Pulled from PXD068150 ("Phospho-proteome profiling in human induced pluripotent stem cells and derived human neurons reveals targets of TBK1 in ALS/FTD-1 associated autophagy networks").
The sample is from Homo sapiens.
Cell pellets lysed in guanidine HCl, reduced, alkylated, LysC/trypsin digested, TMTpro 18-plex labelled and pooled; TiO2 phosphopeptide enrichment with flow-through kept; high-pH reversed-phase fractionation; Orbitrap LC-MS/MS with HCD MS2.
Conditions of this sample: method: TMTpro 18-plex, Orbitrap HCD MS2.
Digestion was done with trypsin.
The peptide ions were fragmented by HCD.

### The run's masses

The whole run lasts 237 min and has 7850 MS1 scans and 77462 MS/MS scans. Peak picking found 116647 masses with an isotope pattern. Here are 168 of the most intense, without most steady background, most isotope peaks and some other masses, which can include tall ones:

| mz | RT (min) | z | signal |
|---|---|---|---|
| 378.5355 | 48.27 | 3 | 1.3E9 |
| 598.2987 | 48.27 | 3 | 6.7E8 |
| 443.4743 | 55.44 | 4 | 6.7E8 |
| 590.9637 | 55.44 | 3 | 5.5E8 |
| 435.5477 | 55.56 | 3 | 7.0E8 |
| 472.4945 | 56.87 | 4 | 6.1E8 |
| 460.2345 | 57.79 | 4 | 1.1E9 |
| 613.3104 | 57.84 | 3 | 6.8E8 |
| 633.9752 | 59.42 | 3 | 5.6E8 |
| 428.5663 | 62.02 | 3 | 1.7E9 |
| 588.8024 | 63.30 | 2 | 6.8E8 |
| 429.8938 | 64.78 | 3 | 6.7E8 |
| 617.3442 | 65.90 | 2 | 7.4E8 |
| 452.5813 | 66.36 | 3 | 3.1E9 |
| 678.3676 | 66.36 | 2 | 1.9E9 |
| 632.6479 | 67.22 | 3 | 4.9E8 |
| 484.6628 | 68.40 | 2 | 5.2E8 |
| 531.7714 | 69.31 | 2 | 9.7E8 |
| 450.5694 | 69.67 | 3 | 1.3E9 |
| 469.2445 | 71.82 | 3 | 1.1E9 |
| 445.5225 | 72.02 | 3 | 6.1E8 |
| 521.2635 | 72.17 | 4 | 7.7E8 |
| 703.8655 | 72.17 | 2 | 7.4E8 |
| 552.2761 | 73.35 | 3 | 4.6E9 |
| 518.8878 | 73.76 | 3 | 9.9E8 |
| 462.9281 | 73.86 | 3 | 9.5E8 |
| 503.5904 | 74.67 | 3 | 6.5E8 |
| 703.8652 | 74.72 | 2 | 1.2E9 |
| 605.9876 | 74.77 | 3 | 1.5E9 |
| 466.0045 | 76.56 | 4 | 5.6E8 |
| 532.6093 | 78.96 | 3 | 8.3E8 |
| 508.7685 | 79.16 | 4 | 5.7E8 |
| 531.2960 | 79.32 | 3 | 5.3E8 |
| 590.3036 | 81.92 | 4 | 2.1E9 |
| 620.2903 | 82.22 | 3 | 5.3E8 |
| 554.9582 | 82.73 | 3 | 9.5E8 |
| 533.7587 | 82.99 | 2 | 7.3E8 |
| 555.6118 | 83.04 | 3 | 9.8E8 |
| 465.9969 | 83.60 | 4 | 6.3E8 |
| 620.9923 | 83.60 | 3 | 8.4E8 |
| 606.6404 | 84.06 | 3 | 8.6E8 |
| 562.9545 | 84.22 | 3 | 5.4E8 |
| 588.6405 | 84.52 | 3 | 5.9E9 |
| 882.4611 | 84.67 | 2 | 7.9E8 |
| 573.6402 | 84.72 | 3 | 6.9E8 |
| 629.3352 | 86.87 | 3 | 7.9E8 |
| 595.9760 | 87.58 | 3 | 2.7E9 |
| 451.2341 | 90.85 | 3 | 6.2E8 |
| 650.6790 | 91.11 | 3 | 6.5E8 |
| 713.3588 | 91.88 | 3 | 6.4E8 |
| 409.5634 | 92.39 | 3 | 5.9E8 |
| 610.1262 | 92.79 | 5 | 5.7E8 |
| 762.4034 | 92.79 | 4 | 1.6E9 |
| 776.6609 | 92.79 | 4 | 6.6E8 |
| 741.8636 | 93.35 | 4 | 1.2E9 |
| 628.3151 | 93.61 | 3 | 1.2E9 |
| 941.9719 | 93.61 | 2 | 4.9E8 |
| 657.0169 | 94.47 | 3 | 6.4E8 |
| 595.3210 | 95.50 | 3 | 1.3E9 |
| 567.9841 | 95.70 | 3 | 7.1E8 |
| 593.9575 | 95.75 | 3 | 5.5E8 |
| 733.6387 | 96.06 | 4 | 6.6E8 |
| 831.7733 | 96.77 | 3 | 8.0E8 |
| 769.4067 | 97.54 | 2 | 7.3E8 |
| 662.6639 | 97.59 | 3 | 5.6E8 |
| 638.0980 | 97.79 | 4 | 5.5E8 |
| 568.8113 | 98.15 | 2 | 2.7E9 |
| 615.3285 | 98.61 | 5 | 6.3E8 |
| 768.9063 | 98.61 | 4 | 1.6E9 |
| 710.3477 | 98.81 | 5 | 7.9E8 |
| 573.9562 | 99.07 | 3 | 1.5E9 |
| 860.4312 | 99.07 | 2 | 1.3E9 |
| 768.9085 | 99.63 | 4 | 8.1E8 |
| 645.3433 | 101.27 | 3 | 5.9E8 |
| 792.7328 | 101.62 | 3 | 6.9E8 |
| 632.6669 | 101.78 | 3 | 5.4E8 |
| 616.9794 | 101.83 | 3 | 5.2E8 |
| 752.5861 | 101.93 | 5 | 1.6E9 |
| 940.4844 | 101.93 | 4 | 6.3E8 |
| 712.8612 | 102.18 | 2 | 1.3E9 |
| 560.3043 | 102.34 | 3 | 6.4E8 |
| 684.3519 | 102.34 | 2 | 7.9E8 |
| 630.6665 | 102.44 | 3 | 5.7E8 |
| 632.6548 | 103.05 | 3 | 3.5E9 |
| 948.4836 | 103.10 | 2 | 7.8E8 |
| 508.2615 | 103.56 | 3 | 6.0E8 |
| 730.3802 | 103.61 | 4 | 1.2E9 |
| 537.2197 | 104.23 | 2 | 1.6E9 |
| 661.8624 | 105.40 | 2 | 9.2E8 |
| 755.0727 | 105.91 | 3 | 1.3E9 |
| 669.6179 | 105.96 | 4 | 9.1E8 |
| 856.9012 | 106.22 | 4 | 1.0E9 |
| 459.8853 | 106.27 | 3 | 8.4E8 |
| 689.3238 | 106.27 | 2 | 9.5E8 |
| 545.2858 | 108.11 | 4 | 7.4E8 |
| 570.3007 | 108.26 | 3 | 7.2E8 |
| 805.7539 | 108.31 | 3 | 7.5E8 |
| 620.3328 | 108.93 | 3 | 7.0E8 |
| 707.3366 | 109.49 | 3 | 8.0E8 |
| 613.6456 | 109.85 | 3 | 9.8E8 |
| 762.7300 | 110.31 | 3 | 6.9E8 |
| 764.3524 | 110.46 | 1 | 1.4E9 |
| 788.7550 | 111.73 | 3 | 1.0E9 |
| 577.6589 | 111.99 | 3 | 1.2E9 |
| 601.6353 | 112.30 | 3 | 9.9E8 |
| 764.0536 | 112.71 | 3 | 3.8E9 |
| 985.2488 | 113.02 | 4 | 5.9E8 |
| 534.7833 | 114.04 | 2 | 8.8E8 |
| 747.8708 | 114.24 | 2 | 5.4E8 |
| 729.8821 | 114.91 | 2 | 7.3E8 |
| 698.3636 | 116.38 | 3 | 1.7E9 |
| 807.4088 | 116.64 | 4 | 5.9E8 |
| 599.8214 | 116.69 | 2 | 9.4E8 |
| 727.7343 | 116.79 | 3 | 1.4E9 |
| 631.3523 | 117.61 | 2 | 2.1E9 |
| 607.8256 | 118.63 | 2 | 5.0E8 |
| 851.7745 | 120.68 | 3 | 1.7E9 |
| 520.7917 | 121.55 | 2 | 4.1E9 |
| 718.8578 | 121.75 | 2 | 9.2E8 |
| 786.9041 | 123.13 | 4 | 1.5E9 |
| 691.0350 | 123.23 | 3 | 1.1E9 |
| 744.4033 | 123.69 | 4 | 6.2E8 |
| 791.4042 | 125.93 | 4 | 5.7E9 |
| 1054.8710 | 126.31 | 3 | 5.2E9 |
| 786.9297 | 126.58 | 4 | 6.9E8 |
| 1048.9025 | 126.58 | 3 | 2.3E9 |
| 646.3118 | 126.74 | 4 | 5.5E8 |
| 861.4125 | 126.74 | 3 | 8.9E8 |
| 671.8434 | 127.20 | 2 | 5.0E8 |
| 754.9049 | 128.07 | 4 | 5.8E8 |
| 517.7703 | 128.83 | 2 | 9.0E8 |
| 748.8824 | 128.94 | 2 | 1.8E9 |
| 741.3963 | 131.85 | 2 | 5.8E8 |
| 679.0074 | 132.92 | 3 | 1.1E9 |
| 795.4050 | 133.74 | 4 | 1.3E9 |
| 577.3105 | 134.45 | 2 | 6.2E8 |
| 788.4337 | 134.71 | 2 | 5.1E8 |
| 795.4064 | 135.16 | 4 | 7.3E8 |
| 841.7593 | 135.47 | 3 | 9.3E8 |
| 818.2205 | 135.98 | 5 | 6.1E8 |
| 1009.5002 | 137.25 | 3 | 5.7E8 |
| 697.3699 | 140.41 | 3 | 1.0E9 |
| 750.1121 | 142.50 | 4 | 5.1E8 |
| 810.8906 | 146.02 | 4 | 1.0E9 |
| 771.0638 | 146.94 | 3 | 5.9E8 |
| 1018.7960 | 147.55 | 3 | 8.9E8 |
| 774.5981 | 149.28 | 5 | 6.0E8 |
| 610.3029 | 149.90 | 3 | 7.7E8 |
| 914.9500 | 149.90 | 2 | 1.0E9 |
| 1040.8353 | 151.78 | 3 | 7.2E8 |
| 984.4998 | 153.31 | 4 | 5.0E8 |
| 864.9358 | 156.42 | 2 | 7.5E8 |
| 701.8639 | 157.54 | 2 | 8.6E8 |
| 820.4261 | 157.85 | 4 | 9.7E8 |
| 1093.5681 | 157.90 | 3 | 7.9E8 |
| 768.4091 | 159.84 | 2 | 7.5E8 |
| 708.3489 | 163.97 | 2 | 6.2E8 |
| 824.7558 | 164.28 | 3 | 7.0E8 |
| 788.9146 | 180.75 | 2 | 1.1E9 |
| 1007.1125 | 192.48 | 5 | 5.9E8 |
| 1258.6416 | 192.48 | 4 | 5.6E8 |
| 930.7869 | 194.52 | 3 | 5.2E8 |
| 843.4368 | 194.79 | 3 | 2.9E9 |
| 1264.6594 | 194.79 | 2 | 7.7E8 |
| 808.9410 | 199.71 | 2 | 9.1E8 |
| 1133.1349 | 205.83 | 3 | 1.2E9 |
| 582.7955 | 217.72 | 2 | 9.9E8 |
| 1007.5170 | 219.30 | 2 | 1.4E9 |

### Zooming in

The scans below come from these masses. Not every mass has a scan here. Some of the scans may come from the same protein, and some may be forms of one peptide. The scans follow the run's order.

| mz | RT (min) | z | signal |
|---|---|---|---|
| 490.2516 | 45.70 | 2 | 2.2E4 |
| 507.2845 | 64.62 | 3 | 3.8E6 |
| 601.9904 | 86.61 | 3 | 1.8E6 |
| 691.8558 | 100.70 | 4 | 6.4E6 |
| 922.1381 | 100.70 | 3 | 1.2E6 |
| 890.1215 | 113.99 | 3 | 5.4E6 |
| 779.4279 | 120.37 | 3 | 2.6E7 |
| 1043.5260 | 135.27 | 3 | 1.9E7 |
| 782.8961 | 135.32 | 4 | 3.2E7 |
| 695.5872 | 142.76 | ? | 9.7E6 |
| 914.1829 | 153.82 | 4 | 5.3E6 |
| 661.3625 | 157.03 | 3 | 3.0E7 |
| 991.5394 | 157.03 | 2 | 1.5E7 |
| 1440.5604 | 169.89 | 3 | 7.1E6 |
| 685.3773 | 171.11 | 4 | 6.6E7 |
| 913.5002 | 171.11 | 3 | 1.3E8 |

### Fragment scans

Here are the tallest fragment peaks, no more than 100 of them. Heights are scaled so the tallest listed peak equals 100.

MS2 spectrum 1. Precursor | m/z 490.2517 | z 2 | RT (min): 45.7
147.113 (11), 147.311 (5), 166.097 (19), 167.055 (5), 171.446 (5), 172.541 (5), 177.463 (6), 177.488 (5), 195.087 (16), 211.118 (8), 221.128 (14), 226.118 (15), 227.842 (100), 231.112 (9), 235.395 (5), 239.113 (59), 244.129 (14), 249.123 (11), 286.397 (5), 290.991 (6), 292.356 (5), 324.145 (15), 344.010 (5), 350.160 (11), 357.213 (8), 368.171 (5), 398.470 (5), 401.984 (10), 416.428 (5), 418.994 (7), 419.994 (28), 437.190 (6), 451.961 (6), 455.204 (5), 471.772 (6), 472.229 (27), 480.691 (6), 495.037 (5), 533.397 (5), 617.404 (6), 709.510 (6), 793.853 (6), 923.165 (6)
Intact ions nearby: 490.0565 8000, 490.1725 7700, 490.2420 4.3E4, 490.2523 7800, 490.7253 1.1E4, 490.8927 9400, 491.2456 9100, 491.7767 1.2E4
Fragment ions: no assignments
Assignment: no confident match

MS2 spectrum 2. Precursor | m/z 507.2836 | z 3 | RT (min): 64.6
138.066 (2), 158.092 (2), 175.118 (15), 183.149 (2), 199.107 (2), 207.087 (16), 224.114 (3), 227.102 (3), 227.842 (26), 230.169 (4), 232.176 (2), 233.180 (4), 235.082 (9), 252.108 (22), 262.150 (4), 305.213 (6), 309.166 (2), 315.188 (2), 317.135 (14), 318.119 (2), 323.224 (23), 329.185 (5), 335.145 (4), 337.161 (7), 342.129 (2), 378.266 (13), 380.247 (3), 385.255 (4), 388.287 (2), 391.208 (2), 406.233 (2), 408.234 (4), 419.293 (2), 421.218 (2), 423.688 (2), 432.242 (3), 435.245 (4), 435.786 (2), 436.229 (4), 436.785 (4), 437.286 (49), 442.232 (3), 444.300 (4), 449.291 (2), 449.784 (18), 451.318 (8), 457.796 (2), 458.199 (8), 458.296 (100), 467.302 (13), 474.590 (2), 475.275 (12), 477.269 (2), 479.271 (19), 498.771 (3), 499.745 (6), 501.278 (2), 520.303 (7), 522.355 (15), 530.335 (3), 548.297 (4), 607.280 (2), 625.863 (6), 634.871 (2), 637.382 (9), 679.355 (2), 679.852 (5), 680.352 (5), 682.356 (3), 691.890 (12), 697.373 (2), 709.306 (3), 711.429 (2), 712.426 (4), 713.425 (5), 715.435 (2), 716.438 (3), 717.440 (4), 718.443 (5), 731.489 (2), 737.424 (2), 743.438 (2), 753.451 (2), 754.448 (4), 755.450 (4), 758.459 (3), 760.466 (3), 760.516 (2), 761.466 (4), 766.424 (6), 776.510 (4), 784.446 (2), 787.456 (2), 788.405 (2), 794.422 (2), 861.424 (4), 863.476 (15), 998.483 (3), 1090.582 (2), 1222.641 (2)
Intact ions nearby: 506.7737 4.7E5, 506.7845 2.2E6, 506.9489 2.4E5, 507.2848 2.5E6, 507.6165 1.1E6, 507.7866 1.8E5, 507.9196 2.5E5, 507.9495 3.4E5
Fragment ions: 451.318 y1, 522.355 y2, 637.382 y3, 766.424 y4, 863.476 y5, 432.242 y5 2+, 329.185 b3 2+, 442.232 b5 2+, 998.483 b6, 499.745 b6 2+, 501.278 p-H2O 3+, 305.213 whole tag
Assignment: (tmtpro)-HNTPEDAK(tmtpro)
Conf.: 90%
Protein: Dolichyl-diphosphooligosaccharide--protein glycosyltransferase subunit STT3A (STT3A, P46977)

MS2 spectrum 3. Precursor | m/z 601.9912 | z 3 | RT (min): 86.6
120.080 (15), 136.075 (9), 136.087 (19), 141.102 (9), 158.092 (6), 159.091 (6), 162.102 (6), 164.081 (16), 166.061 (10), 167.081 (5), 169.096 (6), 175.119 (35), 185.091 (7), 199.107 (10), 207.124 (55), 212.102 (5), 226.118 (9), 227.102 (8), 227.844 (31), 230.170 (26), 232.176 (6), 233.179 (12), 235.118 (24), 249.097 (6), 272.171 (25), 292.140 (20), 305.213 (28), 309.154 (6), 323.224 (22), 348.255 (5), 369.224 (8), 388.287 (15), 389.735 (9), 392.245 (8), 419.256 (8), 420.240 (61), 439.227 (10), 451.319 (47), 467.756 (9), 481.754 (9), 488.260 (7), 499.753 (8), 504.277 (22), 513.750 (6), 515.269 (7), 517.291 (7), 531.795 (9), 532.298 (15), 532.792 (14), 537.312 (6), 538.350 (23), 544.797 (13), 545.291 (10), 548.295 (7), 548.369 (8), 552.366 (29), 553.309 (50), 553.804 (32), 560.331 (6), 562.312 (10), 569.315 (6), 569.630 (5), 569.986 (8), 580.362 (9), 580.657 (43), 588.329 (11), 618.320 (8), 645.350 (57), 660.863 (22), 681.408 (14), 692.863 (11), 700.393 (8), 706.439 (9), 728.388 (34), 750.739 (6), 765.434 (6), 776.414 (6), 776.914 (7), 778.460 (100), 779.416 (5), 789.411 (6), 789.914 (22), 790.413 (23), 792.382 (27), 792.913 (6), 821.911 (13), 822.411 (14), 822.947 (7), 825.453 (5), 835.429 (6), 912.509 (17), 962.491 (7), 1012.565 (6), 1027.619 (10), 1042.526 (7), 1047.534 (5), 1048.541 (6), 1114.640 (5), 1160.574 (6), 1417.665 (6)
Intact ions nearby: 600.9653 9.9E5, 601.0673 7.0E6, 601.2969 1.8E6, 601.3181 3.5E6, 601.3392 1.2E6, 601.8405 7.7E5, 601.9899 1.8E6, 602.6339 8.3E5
Fragment ions: 451.319 y1, 552.366 y2, 681.408 y3, 778.460 y4, 389.735 y4 2+, 1012.565 y6, 692.863 y10 2+, 420.240 b1, 517.291 b2, 588.329 b3, 645.350 b4, 792.382 b5, 513.750 b7 2+, 660.863 y10-CH4SO 2+, 728.388 b5-CH4SO, 962.491 b7-CH4SO, 392.245 a1, 560.331 a3, 580.657 p-CH4SO 3+, 226.118 internal PAG, 305.213 whole tag
Assignment: (tmtpro)-DPAGM(ox)PHPETK(tmtpro)
Conf.: 99%
Protein: Bifunctional 3'-phosphoadenosine 5'-phosphosulfate synthase 2 (PAPSS2, O95340)

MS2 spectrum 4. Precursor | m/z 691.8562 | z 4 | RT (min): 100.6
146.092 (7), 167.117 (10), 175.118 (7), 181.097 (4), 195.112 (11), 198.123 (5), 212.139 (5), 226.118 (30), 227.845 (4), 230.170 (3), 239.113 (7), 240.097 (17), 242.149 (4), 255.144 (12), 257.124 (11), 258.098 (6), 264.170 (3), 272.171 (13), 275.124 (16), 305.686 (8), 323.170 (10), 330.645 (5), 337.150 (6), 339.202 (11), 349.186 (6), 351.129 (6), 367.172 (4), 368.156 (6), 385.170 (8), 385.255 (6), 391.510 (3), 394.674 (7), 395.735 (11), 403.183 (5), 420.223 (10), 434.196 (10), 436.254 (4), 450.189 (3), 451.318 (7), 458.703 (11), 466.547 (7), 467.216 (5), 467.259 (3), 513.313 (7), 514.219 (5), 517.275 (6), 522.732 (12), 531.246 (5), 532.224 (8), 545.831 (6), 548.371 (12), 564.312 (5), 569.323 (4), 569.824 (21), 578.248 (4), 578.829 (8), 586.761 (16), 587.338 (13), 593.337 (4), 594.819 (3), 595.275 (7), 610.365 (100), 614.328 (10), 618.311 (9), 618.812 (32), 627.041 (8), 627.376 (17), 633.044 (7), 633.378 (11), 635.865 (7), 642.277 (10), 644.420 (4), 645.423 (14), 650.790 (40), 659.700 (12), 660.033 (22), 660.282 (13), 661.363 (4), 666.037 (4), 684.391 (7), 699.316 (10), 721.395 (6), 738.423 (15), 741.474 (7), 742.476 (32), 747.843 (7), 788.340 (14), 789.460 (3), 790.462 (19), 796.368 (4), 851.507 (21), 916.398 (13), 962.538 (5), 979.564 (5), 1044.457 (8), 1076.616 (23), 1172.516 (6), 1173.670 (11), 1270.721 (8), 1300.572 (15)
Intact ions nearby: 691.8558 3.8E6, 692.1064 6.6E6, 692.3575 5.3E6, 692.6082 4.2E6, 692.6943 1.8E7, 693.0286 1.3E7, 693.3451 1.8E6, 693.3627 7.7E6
Fragment ions: 175.118 y1, 272.171 y2, 385.255 y3, 513.313 y4, 610.365 y5, 305.686 y5 2+, 738.423 y6, 851.507 y7, 979.564 y8, 1076.616 y9, 1173.670 y10, 587.338 y10 2+, 1270.721 y11, 635.865 y11 2+, 684.391 y12 2+, 275.124 b2, 403.183 b3, 532.224 b4, 660.282 b5, 330.645 b5 2+, 788.340 b6, 394.674 b6 2+, 916.398 b7, 458.703 b7 2+, 1044.457 b8, 522.732 b8 2+, 1172.516 b9, 586.761 b9 2+, 391.510 b9 3+, 1300.572 b10, 650.790 b10 2+, 434.196 b10 3+, 699.316 b11 2+, 466.547 b11 3+, 747.843 b12 2+, 796.368 b13 2+, 531.246 b13 3+, 255.144 y2-NH3, 593.337 y5-NH3, 721.395 y6-NH3, 962.538 y8-NH3, 578.829 y10-NH3 2+, 385.170 b3-H2O, 514.219 b4-H2O, 642.277 b5-H2O, 450.189 b7-NH3 2+, 578.248 b9-NH3 2+, 167.117 internal PP-CO, 195.112 internal PP, 198.123 internal QP-CO, 226.118 internal QP, 242.149 internal QL, 257.124 internal QQ, 323.170 internal QPP, 339.202 internal PQL, 420.223 internal QPPP, 436.254 internal PPQL, 467.259 internal PQLQ, 517.275 internal PPPPQ, 564.312 internal PPQLQ, 614.328 internal PPPPPQ, 661.363 internal PPPQLQ
Assignment: HHQEQQQQQQPPPPPQLQPQLPR
Conf.: 99%
Protein: PH domain leucine-rich repeat-containing protein phosphatase 1 (PHLPP1, O60346)

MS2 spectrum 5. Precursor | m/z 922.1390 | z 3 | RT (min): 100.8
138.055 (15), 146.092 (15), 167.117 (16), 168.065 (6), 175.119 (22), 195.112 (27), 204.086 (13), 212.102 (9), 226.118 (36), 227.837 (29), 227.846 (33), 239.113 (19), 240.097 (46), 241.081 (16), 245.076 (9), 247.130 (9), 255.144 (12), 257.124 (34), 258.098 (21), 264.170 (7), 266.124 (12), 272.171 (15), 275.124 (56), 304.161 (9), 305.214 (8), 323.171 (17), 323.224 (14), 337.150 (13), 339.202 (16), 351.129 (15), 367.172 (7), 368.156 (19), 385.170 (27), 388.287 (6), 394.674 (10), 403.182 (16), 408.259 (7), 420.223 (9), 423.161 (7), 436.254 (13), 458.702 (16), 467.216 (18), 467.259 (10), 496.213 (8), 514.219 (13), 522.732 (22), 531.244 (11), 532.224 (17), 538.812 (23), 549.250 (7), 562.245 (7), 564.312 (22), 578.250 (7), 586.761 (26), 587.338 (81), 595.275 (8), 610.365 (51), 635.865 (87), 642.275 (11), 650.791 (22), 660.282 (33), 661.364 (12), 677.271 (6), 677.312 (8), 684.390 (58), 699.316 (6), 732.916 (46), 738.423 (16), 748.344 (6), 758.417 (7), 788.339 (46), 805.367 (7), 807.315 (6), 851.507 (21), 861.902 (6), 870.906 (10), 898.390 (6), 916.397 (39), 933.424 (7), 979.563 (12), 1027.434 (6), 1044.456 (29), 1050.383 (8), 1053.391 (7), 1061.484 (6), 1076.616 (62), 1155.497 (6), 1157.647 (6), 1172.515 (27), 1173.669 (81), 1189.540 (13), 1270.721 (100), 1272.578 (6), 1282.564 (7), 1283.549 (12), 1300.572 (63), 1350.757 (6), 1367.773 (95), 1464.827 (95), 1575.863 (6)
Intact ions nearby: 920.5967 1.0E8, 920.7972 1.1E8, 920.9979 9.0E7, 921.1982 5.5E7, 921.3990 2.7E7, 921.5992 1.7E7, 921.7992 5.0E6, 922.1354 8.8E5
The same neutral mass as scan 4, in a different charge state and at about the same time. Shared peaks include scan 4's y7, y8, y9, y10, y10 2+, y11, y11 2+ and y12 2+.
Fragment ions: 175.119 y1, 272.171 y2, 610.365 y5, 738.423 y6, 851.507 y7, 979.563 y8, 1076.616 y9, 538.812 y9 2+, 1173.669 y10, 587.338 y10 2+, 1270.721 y11, 635.865 y11 2+, 1367.773 y12, 684.390 y12 2+, 1464.827 y13, 732.916 y13 2+, 275.124 b2, 403.182 b3, 532.224 b4, 660.282 b5, 788.339 b6, 394.674 b6 2+, 916.397 b7, 458.702 b7 2+, 1044.456 b8, 522.732 b8 2+, 1172.515 b9, 586.761 b9 2+, 1300.572 b10, 650.791 b10 2+, 699.316 b11 2+, 255.144 y2-NH3, 1350.757 y12-NH3, 1575.863 y14-NH3, 385.170 b3-H2O, 514.219 b4-H2O, 642.275 b5-H2O, 898.390 b7-H2O, 1027.434 b8-NH3, 1155.497 b9-NH3, 578.250 b9-NH3 2+, 1282.564 b10-H2O, 1283.549 b10-NH3, 247.130 a2, 1272.578 a10, 167.117 internal PP-CO, 195.112 internal PP, 226.118 internal QP, 257.124 internal QQ, 266.124 internal HQ, 323.171 internal QPP, 339.202 internal PQL, 420.223 internal QPPP, 436.254 internal PPQL, 467.259 internal PQLQ, 564.312 internal PPQLQ, 661.364 internal PPPQLQ
Assignment: HHQEQQQQQQPPPPPQLQPQLPR
Conf.: 99%
Protein: PH domain leucine-rich repeat-containing protein phosphatase 1 (PHLPP1, O60346)

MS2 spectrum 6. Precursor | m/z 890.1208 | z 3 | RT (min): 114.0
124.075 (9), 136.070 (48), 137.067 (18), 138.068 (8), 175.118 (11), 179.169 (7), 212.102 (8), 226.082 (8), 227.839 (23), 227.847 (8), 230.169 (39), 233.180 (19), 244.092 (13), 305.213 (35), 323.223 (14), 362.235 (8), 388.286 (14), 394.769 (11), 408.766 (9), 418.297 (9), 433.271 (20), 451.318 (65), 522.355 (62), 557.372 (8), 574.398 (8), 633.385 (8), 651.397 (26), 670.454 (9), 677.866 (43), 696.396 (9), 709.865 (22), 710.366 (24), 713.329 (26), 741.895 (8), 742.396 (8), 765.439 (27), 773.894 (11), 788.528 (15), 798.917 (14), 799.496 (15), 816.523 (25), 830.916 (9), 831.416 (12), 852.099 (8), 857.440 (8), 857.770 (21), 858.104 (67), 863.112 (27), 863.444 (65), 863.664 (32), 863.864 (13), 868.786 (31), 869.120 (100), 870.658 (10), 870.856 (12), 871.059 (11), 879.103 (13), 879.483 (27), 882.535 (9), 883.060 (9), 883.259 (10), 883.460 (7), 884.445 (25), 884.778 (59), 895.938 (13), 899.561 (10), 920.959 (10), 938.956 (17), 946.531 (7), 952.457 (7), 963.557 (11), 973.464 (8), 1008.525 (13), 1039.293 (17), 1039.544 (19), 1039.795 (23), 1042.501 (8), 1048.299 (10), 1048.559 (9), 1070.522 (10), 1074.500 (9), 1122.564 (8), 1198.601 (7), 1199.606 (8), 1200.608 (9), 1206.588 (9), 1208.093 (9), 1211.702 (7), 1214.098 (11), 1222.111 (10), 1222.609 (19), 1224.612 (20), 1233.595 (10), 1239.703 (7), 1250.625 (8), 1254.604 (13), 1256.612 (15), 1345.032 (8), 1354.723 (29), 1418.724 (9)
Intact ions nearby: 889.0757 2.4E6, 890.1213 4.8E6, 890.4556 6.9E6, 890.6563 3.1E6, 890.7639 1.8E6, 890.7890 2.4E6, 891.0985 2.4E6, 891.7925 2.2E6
Fragment ions: 451.318 y1, 522.355 y2, 651.397 y3, 765.439 y4, 879.483 y5, 1008.525 y6, 1122.564 y7, 1250.625 y8, 418.297 b1, 574.398 b2, 816.523 b4, 408.766 b4 2+, 963.557 b5, 1418.724 b9, 709.865 b9 2+, 773.894 b10 2+, 830.916 b11 2+, 952.457 b13 2+, 633.385 y3-H2O, 1233.595 y8-NH3, 557.372 b2-NH3, 670.454 b3-NH3, 799.496 b4-NH3, 899.561 b5-CH4SO, 946.531 b5-NH3, 1239.703 b8-CH4SO, 1354.723 b9-CH4SO, 788.528 a4, 868.786 p-CH4SO 3+, 884.445 p-NH3 3+, 305.213 whole tag, 710.366 b9 2+ M+1, 831.416 b11 2+ M+1, 884.778 p-NH3 3+ M+1
Assignment: (tmtpro)-LRLEM(ox)PNEDQNENNEAK(tmtpro)
Conf.: 99%
Protein: Pseudouridylate synthase RPUSD4, mitochondrial (RPUSD4, Q96CM3)

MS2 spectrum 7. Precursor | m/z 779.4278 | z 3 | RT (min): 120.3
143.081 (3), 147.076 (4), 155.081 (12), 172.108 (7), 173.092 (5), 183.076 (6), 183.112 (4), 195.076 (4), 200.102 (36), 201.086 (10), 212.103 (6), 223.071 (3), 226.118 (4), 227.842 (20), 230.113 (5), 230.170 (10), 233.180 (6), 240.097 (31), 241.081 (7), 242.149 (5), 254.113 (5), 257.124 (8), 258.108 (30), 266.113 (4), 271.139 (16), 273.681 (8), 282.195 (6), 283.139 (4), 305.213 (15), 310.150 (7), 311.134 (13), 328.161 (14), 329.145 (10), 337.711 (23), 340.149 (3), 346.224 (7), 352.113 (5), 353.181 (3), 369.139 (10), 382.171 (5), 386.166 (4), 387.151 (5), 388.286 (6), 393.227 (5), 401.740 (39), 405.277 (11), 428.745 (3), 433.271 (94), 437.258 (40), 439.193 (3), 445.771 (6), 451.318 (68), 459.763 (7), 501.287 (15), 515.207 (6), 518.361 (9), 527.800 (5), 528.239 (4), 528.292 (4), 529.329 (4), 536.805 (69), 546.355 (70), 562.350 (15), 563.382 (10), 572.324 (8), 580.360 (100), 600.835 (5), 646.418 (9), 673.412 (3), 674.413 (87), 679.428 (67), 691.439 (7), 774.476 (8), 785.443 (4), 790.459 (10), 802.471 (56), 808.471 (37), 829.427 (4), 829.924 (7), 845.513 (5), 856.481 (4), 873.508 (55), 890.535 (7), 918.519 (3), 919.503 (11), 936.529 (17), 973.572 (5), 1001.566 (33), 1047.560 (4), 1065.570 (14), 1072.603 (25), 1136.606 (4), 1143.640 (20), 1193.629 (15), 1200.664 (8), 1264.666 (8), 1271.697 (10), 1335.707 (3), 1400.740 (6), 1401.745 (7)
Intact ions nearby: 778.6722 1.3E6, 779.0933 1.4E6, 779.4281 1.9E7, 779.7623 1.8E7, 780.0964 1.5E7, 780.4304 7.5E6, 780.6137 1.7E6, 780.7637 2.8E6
Fragment ions: 451.318 y1, 580.360 y2, 679.428 y3, 808.471 y4, 936.529 y5, 1065.570 y6, 1136.606 y7, 1193.629 y8, 1264.666 y9, 1335.707 y10, 433.271 b1, 546.355 b2, 674.413 b3, 802.471 b4, 873.508 b5, 1001.566 b6, 1072.603 b7, 1143.640 b8, 1200.664 b9, 1271.697 b10, 1400.740 b11, 562.350 y2-H2O, 790.459 y4-H2O, 918.519 y5-H2O, 919.503 y5-NH3, 459.763 y5-H2O 2+, 1047.560 y6-H2O, 529.329 b2-NH3, 785.443 b4-NH3, 856.481 b5-NH3, 405.277 a1, 518.361 a2, 646.418 a3, 774.476 a4, 845.513 a5, 973.572 a6, 143.081 internal AA, 172.108 internal QA-CO, 173.092 internal AE-CO, 183.076 internal AE-H2O, 200.102 internal QA, 201.086 internal AE, 230.113 internal EQ-CO, 240.097 internal EQ-H2O, 242.149 internal LQ, 257.124 internal QQ, 258.108 internal EQ, 271.139 internal AQA, 311.134 internal AEQ-H2O, 328.161 internal QQA, 329.145 internal AEQ, 369.139 internal EQE-H2O, 386.166 internal GAEQ, 387.151 internal EQE, 305.213 whole tag, 1401.745 b11 M+1
Assignment: (tmtpro)-QLQQAQAAGAEQEVEK(tmtpro)
Conf.: 99%
Protein: Flap endonuclease 1 (FEN1, P39748)

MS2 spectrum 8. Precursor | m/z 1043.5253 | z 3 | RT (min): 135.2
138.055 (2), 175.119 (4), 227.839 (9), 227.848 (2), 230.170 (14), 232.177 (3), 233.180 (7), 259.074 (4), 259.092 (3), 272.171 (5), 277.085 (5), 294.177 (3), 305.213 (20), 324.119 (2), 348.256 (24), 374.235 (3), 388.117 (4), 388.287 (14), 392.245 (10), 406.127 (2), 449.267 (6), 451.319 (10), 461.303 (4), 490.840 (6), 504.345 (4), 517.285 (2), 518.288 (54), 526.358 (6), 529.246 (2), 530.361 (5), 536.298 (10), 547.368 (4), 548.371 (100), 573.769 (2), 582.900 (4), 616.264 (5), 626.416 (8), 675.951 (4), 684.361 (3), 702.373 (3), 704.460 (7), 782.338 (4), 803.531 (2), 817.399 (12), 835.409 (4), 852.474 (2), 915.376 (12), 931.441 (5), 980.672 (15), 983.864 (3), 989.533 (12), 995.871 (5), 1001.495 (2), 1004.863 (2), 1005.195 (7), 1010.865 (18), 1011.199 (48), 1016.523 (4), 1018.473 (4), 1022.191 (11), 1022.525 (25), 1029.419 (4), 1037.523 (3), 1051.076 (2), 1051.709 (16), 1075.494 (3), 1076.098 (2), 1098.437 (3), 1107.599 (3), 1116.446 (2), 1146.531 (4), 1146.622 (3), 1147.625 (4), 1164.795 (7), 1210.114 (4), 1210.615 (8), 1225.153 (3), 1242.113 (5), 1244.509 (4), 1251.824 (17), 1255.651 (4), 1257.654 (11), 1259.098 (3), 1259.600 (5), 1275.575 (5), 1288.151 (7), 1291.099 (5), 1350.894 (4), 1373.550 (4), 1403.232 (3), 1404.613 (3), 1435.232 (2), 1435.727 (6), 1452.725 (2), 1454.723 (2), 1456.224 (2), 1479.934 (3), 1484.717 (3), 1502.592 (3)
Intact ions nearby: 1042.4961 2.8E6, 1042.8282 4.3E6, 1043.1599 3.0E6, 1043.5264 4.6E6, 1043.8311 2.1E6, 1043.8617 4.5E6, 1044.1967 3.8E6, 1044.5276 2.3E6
Fragment ions: 451.319 y1, 548.371 y2, 980.672 y3, 490.840 y3 2+, 1051.709 y4, 526.358 y4 2+, 1164.795 y5, 582.900 y5 2+, 1251.824 y6, 626.416 y6 2+, 1350.894 y7, 675.951 y7 2+, 1479.934 y8, 1107.599 y15 2+, 392.245 b1, 449.267 b2, 616.264 b3, 915.376 b6, 1029.419 b7, 1116.446 b8, 1244.509 b10, 1373.550 b11, 1502.592 b12, 1291.099 b19 2+, 530.361 y2-H2O, 518.288 b3-H3PO4, 702.373 b5-H3PO4, 782.338 b5-H2O, 817.399 b6-H3PO4, 931.441 b7-H3PO4, 1018.473 b8-H3PO4, 1098.437 b8-H2O, 1075.494 b9-H3PO4, 1146.531 b10-H3PO4, 1275.575 b11-H3PO4, 1404.613 b12-H3PO4, 1242.113 b19-H3PO4 2+, 1010.865 p-H3PO4 3+, 1022.191 p-CH4SO 3+, 1037.523 p-H2O 3+, 259.074 internal EM(ox)-H2O, 259.092 internal EE, 277.085 internal EM(ox), 388.117 internal EEM(ox)-H2O, 406.127 internal EEM(ox), 504.345 internal AK(tmtpro), 704.460 internal SLAK(tmtpro), 305.213 whole tag, 1011.199 p-H3PO4 3+ M+1, 1022.525 p-CH4SO 3+ M+1
Assignment: (tmtpro)-SGS(ph)PSDNSGAEEM(ox)EVSLAK(tmtpro)PK(tmtpro)
Conf.: 98%
Protein: RAC-alpha serine/threonine-protein kinase (AKT1, P31749)

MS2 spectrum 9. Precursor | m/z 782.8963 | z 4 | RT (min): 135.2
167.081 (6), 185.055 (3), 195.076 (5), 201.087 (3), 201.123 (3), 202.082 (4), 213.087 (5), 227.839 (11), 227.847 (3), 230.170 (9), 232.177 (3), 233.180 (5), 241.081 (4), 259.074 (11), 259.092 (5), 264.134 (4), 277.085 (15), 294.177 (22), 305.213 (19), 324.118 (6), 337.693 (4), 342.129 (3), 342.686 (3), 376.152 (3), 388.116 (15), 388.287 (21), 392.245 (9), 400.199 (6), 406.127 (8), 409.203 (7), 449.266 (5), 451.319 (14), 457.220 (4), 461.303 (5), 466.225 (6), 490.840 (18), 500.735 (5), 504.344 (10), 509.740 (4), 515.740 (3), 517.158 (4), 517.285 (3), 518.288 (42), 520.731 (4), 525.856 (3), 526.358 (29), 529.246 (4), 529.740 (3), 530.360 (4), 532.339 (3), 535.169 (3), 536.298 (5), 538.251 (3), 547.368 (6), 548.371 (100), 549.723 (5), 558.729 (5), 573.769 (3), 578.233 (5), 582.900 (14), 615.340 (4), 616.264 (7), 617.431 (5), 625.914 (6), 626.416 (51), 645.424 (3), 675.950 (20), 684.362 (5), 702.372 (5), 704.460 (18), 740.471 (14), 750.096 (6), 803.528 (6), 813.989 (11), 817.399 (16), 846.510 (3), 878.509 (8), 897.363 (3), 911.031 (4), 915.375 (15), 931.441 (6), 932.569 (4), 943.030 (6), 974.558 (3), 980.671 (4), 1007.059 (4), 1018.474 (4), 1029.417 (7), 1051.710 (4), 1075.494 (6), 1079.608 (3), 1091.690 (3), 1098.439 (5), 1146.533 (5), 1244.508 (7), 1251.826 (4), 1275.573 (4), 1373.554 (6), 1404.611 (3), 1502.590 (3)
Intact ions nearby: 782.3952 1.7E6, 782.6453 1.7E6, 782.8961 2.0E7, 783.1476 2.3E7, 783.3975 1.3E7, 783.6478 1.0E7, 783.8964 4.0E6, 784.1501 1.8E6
Same neutral mass as scan 8, at another charge and at about the same time. Shared peaks include that scan's y3, y3 2+, y4, y4 2+, y5 2+, y6, y6 2+ and y7 2+.
Fragment ions: 451.319 y1, 548.371 y2, 980.671 y3, 490.840 y3 2+, 1051.710 y4, 526.358 y4 2+, 582.900 y5 2+, 1251.826 y6, 626.416 y6 2+, 675.950 y7 2+, 740.471 y8 2+, 813.989 y9 2+, 878.509 y10 2+, 943.030 y11 2+, 1007.059 y13 2+, 392.245 b1, 449.266 b2, 616.264 b3, 915.375 b6, 1029.417 b7, 1244.508 b10, 1373.554 b11, 1502.590 b12, 530.360 y2-H2O, 846.510 y10-CH4SO 2+, 911.031 y11-CH4SO 2+, 518.288 b3-H3PO4, 615.340 b4-H3PO4, 702.372 b5-H3PO4, 817.399 b6-H3PO4, 897.363 b6-H2O, 931.441 b7-H3PO4, 1018.474 b8-H3PO4, 1098.439 b8-H2O, 1075.494 b9-H3PO4, 1146.533 b10-H3PO4, 1275.573 b11-H3PO4, 1404.611 b12-H3PO4, 201.087 internal AE, 201.123 internal SL, 202.082 internal NS, 241.081 internal EE-H2O, 259.074 internal EM(ox)-H2O, 259.092 internal EE, 277.085 internal EM(ox), 376.152 internal M(ox)EV, 388.116 internal EEM(ox)-H2O, 406.127 internal EEM(ox), 504.344 internal AK(tmtpro), 535.169 internal EEM(ox)E, 617.431 internal LAK(tmtpro), 704.460 internal SLAK(tmtpro), 305.213 whole tag
Assignment: (tmtpro)-SGS(ph)PSDNSGAEEM(ox)EVSLAK(tmtpro)PK(tmtpro)
Conf.: 95%
Protein: RAC-alpha serine/threonine-protein kinase (AKT1, P31749)

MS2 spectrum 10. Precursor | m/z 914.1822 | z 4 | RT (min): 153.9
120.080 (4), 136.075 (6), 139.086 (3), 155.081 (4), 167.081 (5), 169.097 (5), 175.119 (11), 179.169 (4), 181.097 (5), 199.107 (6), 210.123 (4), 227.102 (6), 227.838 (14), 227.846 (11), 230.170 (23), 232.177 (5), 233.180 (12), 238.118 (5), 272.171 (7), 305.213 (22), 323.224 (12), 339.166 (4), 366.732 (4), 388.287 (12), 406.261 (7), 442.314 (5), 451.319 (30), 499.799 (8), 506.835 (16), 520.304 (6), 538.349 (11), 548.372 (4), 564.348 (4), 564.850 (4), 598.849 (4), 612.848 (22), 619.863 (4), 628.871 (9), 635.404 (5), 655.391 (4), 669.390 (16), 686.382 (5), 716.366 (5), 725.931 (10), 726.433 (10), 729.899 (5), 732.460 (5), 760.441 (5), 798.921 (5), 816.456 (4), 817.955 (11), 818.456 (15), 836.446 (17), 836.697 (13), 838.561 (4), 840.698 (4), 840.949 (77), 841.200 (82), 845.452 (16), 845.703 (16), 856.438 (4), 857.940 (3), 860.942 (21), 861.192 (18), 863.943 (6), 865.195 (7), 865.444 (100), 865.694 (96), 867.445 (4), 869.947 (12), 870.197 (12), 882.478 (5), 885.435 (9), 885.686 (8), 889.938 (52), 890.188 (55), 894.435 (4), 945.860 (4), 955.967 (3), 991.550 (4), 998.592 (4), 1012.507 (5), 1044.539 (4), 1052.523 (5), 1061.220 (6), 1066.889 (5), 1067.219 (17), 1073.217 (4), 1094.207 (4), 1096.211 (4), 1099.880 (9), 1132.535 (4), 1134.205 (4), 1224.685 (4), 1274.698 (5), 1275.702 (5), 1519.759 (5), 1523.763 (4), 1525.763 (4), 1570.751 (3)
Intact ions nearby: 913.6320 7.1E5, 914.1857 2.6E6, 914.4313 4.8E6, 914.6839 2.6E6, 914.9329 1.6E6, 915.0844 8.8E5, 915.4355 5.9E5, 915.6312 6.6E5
Fragment ions: 451.319 y1, 442.314 y2 2+, 506.835 y3 2+, 564.348 y4 2+, 628.871 y5 2+, 686.382 y6 2+, 729.899 y7 2+, 406.261 b1, 838.561 b2, 998.592 b3, 499.799 b3 2+, 1224.685 b5, 612.848 b5 2+, 669.390 b6 2+, 725.931 b7 2+, 619.863 y5-H2O 2+, 760.441 b8-H3PO4 2+, 817.955 b9-H3PO4 2+, 857.940 b9-H2O 2+, 882.478 b10-H3PO4 2+, 305.213 whole tag, 564.850 y4 2+ M+1, 726.433 b7 2+ M+1, 818.456 b9-H3PO4 2+ M+1
Assignment: (tmtpro)-TK(tmtpro)C(cam)PEILS(ph)DES(ph)S(ph)SDEDEK(tmtpro)K(tmtpro)
Conf.: 65%
Other possibilities: (tmtpro)-TK(tmtpro)C(cam)PEILS(ph)DES(ph)SS(ph)DEDEK(tmtpro)K(tmtpro) [10%]; (tmtpro)-TK(tmtpro)C(cam)PEILS(ph)DESS(ph)S(ph)DEDEK(tmtpro)K(tmtpro) [10%]
Too few site-determining ions to place the modification firmly.
Protein: Protein DEK (DEK, P35659)

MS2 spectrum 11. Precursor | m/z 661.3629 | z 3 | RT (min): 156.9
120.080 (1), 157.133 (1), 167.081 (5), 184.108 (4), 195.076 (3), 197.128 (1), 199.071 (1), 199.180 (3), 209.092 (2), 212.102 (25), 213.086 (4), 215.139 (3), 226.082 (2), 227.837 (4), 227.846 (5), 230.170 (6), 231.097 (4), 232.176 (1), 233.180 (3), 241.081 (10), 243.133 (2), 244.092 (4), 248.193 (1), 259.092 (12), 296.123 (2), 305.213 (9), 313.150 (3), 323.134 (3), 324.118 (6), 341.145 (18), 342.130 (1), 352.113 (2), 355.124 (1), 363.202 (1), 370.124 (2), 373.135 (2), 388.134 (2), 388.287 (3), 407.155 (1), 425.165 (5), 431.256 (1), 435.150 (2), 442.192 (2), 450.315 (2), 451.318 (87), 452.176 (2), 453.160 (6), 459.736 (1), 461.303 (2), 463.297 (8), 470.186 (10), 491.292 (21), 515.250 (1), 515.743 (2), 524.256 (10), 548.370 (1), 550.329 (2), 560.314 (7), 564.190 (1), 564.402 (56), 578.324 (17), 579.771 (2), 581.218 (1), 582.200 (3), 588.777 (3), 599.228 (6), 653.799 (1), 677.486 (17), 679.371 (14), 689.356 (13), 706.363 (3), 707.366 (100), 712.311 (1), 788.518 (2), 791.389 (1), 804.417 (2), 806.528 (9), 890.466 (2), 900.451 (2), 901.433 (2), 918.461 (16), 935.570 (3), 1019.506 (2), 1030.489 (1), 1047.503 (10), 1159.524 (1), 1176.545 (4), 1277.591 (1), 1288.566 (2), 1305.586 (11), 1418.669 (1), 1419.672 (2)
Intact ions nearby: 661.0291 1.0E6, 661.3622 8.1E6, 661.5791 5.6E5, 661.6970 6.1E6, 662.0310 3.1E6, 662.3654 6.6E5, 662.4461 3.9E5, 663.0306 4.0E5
Fragment ions: 451.318 y1, 564.402 y2, 677.486 y3, 806.528 y4, 935.570 y5, 491.292 b1, 578.324 b2, 707.366 b3, 804.417 b4, 918.461 b5, 1047.503 b6, 1176.545 b7, 1305.586 b8, 1418.669 b9, 788.518 y4-H2O, 560.314 b2-H2O, 689.356 b3-H2O, 900.451 b5-H2O, 901.433 b5-NH3, 1159.524 b7-NH3, 1288.566 b8-NH3, 463.297 a1, 550.329 a2, 679.371 a3, 890.466 a5, 1019.506 a6, 1277.591 a8, 184.108 internal PN-CO, 212.102 internal PN, 215.139 internal EL-CO, 226.082 internal NE-H2O, 231.097 internal EE-CO, 241.081 internal EE-H2O, 243.133 internal EL, 244.092 internal NE, 259.092 internal EE, 323.134 internal EPN-H2O, 341.145 internal EPN, 355.124 internal NEE-H2O, 370.124 internal EEE-H2O, 373.135 internal NEE, 388.134 internal EEE, 470.186 internal EPNE, 599.228 internal PNEEE, 712.311 internal PNEEEL, 305.213 whole tag, 1419.672 b9 M+1
Assignment: (tmtpro)-WSEPNEEELIK(tmtpro)
Conf.: 99%
Protein: Flap endonuclease 1 (FEN1, P39748)

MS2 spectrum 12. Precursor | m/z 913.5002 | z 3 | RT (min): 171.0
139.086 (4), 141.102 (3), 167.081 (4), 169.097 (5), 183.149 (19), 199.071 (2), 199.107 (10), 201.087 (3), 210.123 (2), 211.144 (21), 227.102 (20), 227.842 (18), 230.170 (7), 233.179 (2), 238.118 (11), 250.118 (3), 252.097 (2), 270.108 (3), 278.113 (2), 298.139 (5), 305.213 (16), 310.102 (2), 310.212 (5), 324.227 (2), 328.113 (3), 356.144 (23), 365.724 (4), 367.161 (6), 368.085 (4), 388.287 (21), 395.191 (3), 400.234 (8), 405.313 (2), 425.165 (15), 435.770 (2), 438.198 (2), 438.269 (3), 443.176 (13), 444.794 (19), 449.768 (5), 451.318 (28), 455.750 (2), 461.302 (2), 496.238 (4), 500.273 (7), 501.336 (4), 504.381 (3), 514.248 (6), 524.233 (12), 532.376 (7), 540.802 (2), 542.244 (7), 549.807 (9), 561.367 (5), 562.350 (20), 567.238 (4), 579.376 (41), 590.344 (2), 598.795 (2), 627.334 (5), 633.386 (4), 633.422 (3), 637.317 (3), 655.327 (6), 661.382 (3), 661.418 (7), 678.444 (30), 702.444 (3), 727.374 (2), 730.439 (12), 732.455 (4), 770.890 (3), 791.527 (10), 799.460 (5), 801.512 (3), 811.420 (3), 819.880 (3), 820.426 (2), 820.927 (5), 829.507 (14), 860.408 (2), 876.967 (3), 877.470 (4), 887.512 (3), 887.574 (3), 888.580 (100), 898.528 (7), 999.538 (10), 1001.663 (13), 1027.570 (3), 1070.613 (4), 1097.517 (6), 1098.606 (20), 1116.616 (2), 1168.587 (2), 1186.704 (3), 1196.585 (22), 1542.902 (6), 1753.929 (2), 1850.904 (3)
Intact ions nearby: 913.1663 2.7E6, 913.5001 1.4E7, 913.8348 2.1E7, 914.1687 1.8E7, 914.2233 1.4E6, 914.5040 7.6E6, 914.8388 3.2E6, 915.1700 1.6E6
Fragment ions: 451.318 y1, 678.444 y4, 791.527 y5, 888.580 y6, 444.794 y6 2+, 1001.663 y7, 501.336 y7 2+, 819.880 b8 2+, 1850.904 b10, 661.418 y4-NH3, 770.890 b8-H3PO4 2+, 820.426 b9-H3PO4 2+, 860.408 b9-H2O 2+, 876.967 b10-H3PO4 2+, 310.212 internal VLP, 324.227 internal LPL, 438.269 internal PLIGG, 305.213 whole tag, 877.470 b10-H3PO4 2+ M+1
Assignment: (tmtpro)-DS(ph)LT(ph)GK(tmtpro)MHVLPLIGGK(tmtpro)
Conf.: 90%
Protein: PH domain leucine-rich repeat-containing protein phosphatase 1 (PHLPP1, O60346)

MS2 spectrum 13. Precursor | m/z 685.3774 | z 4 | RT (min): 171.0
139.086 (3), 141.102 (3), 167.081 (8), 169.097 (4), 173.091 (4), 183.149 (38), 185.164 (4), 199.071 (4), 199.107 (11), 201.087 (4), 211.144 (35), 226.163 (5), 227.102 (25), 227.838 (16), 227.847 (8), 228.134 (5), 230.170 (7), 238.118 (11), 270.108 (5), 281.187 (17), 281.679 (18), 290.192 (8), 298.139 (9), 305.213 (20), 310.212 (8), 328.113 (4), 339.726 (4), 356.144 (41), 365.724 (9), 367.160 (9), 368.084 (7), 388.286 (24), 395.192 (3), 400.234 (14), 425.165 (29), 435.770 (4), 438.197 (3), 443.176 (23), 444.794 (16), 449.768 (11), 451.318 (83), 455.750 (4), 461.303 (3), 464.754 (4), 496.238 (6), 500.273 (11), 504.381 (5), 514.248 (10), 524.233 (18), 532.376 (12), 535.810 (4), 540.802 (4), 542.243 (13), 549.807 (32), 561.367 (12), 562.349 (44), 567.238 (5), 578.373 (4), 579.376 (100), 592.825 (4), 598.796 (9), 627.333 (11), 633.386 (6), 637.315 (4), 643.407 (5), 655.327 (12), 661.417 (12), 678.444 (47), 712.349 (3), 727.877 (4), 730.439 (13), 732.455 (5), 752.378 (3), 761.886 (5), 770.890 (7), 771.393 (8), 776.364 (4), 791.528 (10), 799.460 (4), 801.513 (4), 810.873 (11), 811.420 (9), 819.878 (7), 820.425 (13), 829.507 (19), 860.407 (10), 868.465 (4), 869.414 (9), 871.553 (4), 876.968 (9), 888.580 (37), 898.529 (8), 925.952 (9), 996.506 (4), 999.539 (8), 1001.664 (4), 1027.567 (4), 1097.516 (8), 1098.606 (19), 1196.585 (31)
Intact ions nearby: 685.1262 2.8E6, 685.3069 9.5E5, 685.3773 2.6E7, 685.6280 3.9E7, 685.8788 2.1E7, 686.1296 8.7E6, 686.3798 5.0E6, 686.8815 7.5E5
Same neutral mass as scan 12, in a different charge state and at about the same time. Shared peaks include scan 12's b8 2+, y1, y4, y5, y6, y6 2+ and y7.
Fragment ions: 451.318 y1, 226.163 y1 2+, 678.444 y4, 339.726 y4 2+, 791.528 y5, 888.580 y6, 444.794 y6 2+, 1001.664 y7, 819.878 b8 2+, 869.414 b9 2+, 925.952 b10 2+, 661.417 y4-NH3, 871.553 y6-NH3, 770.890 b8-H3PO4 2+, 810.873 b8-H2O 2+, 820.425 b9-H3PO4 2+, 860.407 b9-H2O 2+, 876.968 b10-H3PO4 2+, 228.134 internal IGG, 310.212 internal VLP, 305.213 whole tag, 771.393 b8-H3PO4 2+ M+1
Assignment: (tmtpro)-DS(ph)LT(ph)GK(tmtpro)MHVLPLIGGK(tmtpro)
Conf.: 90%
Protein: PH domain leucine-rich repeat-containing protein phosphatase 1 (PHLPP1, O60346)

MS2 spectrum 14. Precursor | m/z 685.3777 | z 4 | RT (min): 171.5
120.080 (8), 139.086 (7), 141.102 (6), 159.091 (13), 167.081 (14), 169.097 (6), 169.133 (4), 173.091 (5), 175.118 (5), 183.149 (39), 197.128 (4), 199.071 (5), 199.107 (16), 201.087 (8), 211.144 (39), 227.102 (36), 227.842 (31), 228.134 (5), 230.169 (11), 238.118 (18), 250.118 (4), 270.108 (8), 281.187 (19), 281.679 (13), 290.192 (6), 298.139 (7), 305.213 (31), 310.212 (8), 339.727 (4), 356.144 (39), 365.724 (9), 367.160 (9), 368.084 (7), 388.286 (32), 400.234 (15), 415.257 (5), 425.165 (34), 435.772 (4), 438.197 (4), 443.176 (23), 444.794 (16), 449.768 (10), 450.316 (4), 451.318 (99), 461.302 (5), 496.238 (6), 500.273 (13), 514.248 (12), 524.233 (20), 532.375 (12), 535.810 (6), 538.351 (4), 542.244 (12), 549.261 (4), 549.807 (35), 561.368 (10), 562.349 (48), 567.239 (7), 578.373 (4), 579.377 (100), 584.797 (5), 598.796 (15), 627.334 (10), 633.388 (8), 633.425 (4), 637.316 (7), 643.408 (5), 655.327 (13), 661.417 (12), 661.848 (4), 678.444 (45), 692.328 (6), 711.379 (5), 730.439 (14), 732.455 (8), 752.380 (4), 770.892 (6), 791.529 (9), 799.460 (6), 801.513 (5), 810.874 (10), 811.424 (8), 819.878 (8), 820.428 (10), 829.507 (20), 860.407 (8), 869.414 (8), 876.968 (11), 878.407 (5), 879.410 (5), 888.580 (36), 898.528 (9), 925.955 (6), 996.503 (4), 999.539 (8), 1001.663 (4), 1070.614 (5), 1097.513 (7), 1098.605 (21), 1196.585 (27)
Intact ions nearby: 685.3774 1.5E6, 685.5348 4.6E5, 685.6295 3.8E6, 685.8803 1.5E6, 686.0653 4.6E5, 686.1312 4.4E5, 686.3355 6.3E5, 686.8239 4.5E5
Same precursor as scan 13. The peaks in common include that scan's b10 2+, y1, y4, y4 2+, y5, y6, y6 2+ and y7.
Fragment ions: 451.318 y1, 678.444 y4, 339.727 y4 2+, 791.529 y5, 888.580 y6, 444.794 y6 2+, 1001.663 y7, 819.878 b8 2+, 869.414 b9 2+, 925.955 b10 2+, 661.417 y4-NH3, 770.892 b8-H3PO4 2+, 810.874 b8-H2O 2+, 820.428 b9-H3PO4 2+, 860.407 b9-H2O 2+, 876.968 b10-H3PO4 2+, 228.134 internal IGG, 310.212 internal VLP, 305.213 whole tag
Assignment: (tmtpro)-DS(ph)LT(ph)GK(tmtpro)MHVLPLIGGK(tmtpro)
Conf.: 90%
Protein: PH domain leucine-rich repeat-containing protein phosphatase 1 (PHLPP1, O60346)

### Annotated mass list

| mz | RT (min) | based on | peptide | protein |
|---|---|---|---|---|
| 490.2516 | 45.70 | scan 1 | unassigned | - |
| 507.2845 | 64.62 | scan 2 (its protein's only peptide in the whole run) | (tmtpro)-HNTPEDAK(tmtpro) | STT3A (rests on one peptide) |
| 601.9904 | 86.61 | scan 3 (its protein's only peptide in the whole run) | (tmtpro)-DPAGM(ox)PHPETK(tmtpro) | PAPSS2 (rests on one peptide) |
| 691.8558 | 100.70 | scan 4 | HHQEQQQQQQPPPPPQLQPQLPR | PHLPP1 |
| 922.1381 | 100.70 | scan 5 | HHQEQQQQQQPPPPPQLQPQLPR | PHLPP1 |
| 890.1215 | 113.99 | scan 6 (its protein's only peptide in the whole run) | (tmtpro)-LRLEM(ox)PNEDQNENNEAK(tmtpro) | RPUSD4 (rests on one peptide) |
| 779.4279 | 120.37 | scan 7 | (tmtpro)-QLQQAQAAGAEQEVEK(tmtpro) | FEN1 |
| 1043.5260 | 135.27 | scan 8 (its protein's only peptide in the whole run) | (tmtpro)-SGS(ph)PSDNSGAEEM(ox)EVSLAK(tmtpro)PK(tmtpro) | AKT1 (rests on one peptide) |
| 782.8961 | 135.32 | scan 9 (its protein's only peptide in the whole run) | (tmtpro)-SGS(ph)PSDNSGAEEM(ox)EVSLAK(tmtpro)PK(tmtpro) | AKT1 (rests on one peptide) |
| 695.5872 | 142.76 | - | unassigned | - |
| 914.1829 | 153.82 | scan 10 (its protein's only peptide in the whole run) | (tmtpro)-TK(tmtpro)C(cam)PEILS(ph)DES(ph)S(ph)SDEDEK(tmtpro)K(tmtpro) (site uncertain) | DEK (rests on one peptide) |
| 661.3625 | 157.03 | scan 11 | (tmtpro)-WSEPNEEELIK(tmtpro) | FEN1 |
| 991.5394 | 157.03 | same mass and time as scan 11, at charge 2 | (tmtpro)-WSEPNEEELIK(tmtpro) | FEN1 |
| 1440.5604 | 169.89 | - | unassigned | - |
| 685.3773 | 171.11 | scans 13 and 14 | (tmtpro)-DS(ph)LT(ph)GK(tmtpro)MHVLPLIGGK(tmtpro) | PHLPP1 |
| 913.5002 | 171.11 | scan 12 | (tmtpro)-DS(ph)LT(ph)GK(tmtpro)MHVLPLIGGK(tmtpro) | PHLPP1 |

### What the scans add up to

- Scans 4, 5, 12, 13 and 14: 2 peptides of PH domain leucine-rich repeat-containing protein phosphatase 1 (PHLPP1, O60346). These scans cover residues 576-591 and 1680-1702 of its 1717 residues.
- Scans 7 and 11: 2 peptides of Flap endonuclease 1 (FEN1, P39748). These scans cover residues 110-125 and 298-308 of its 380 residues.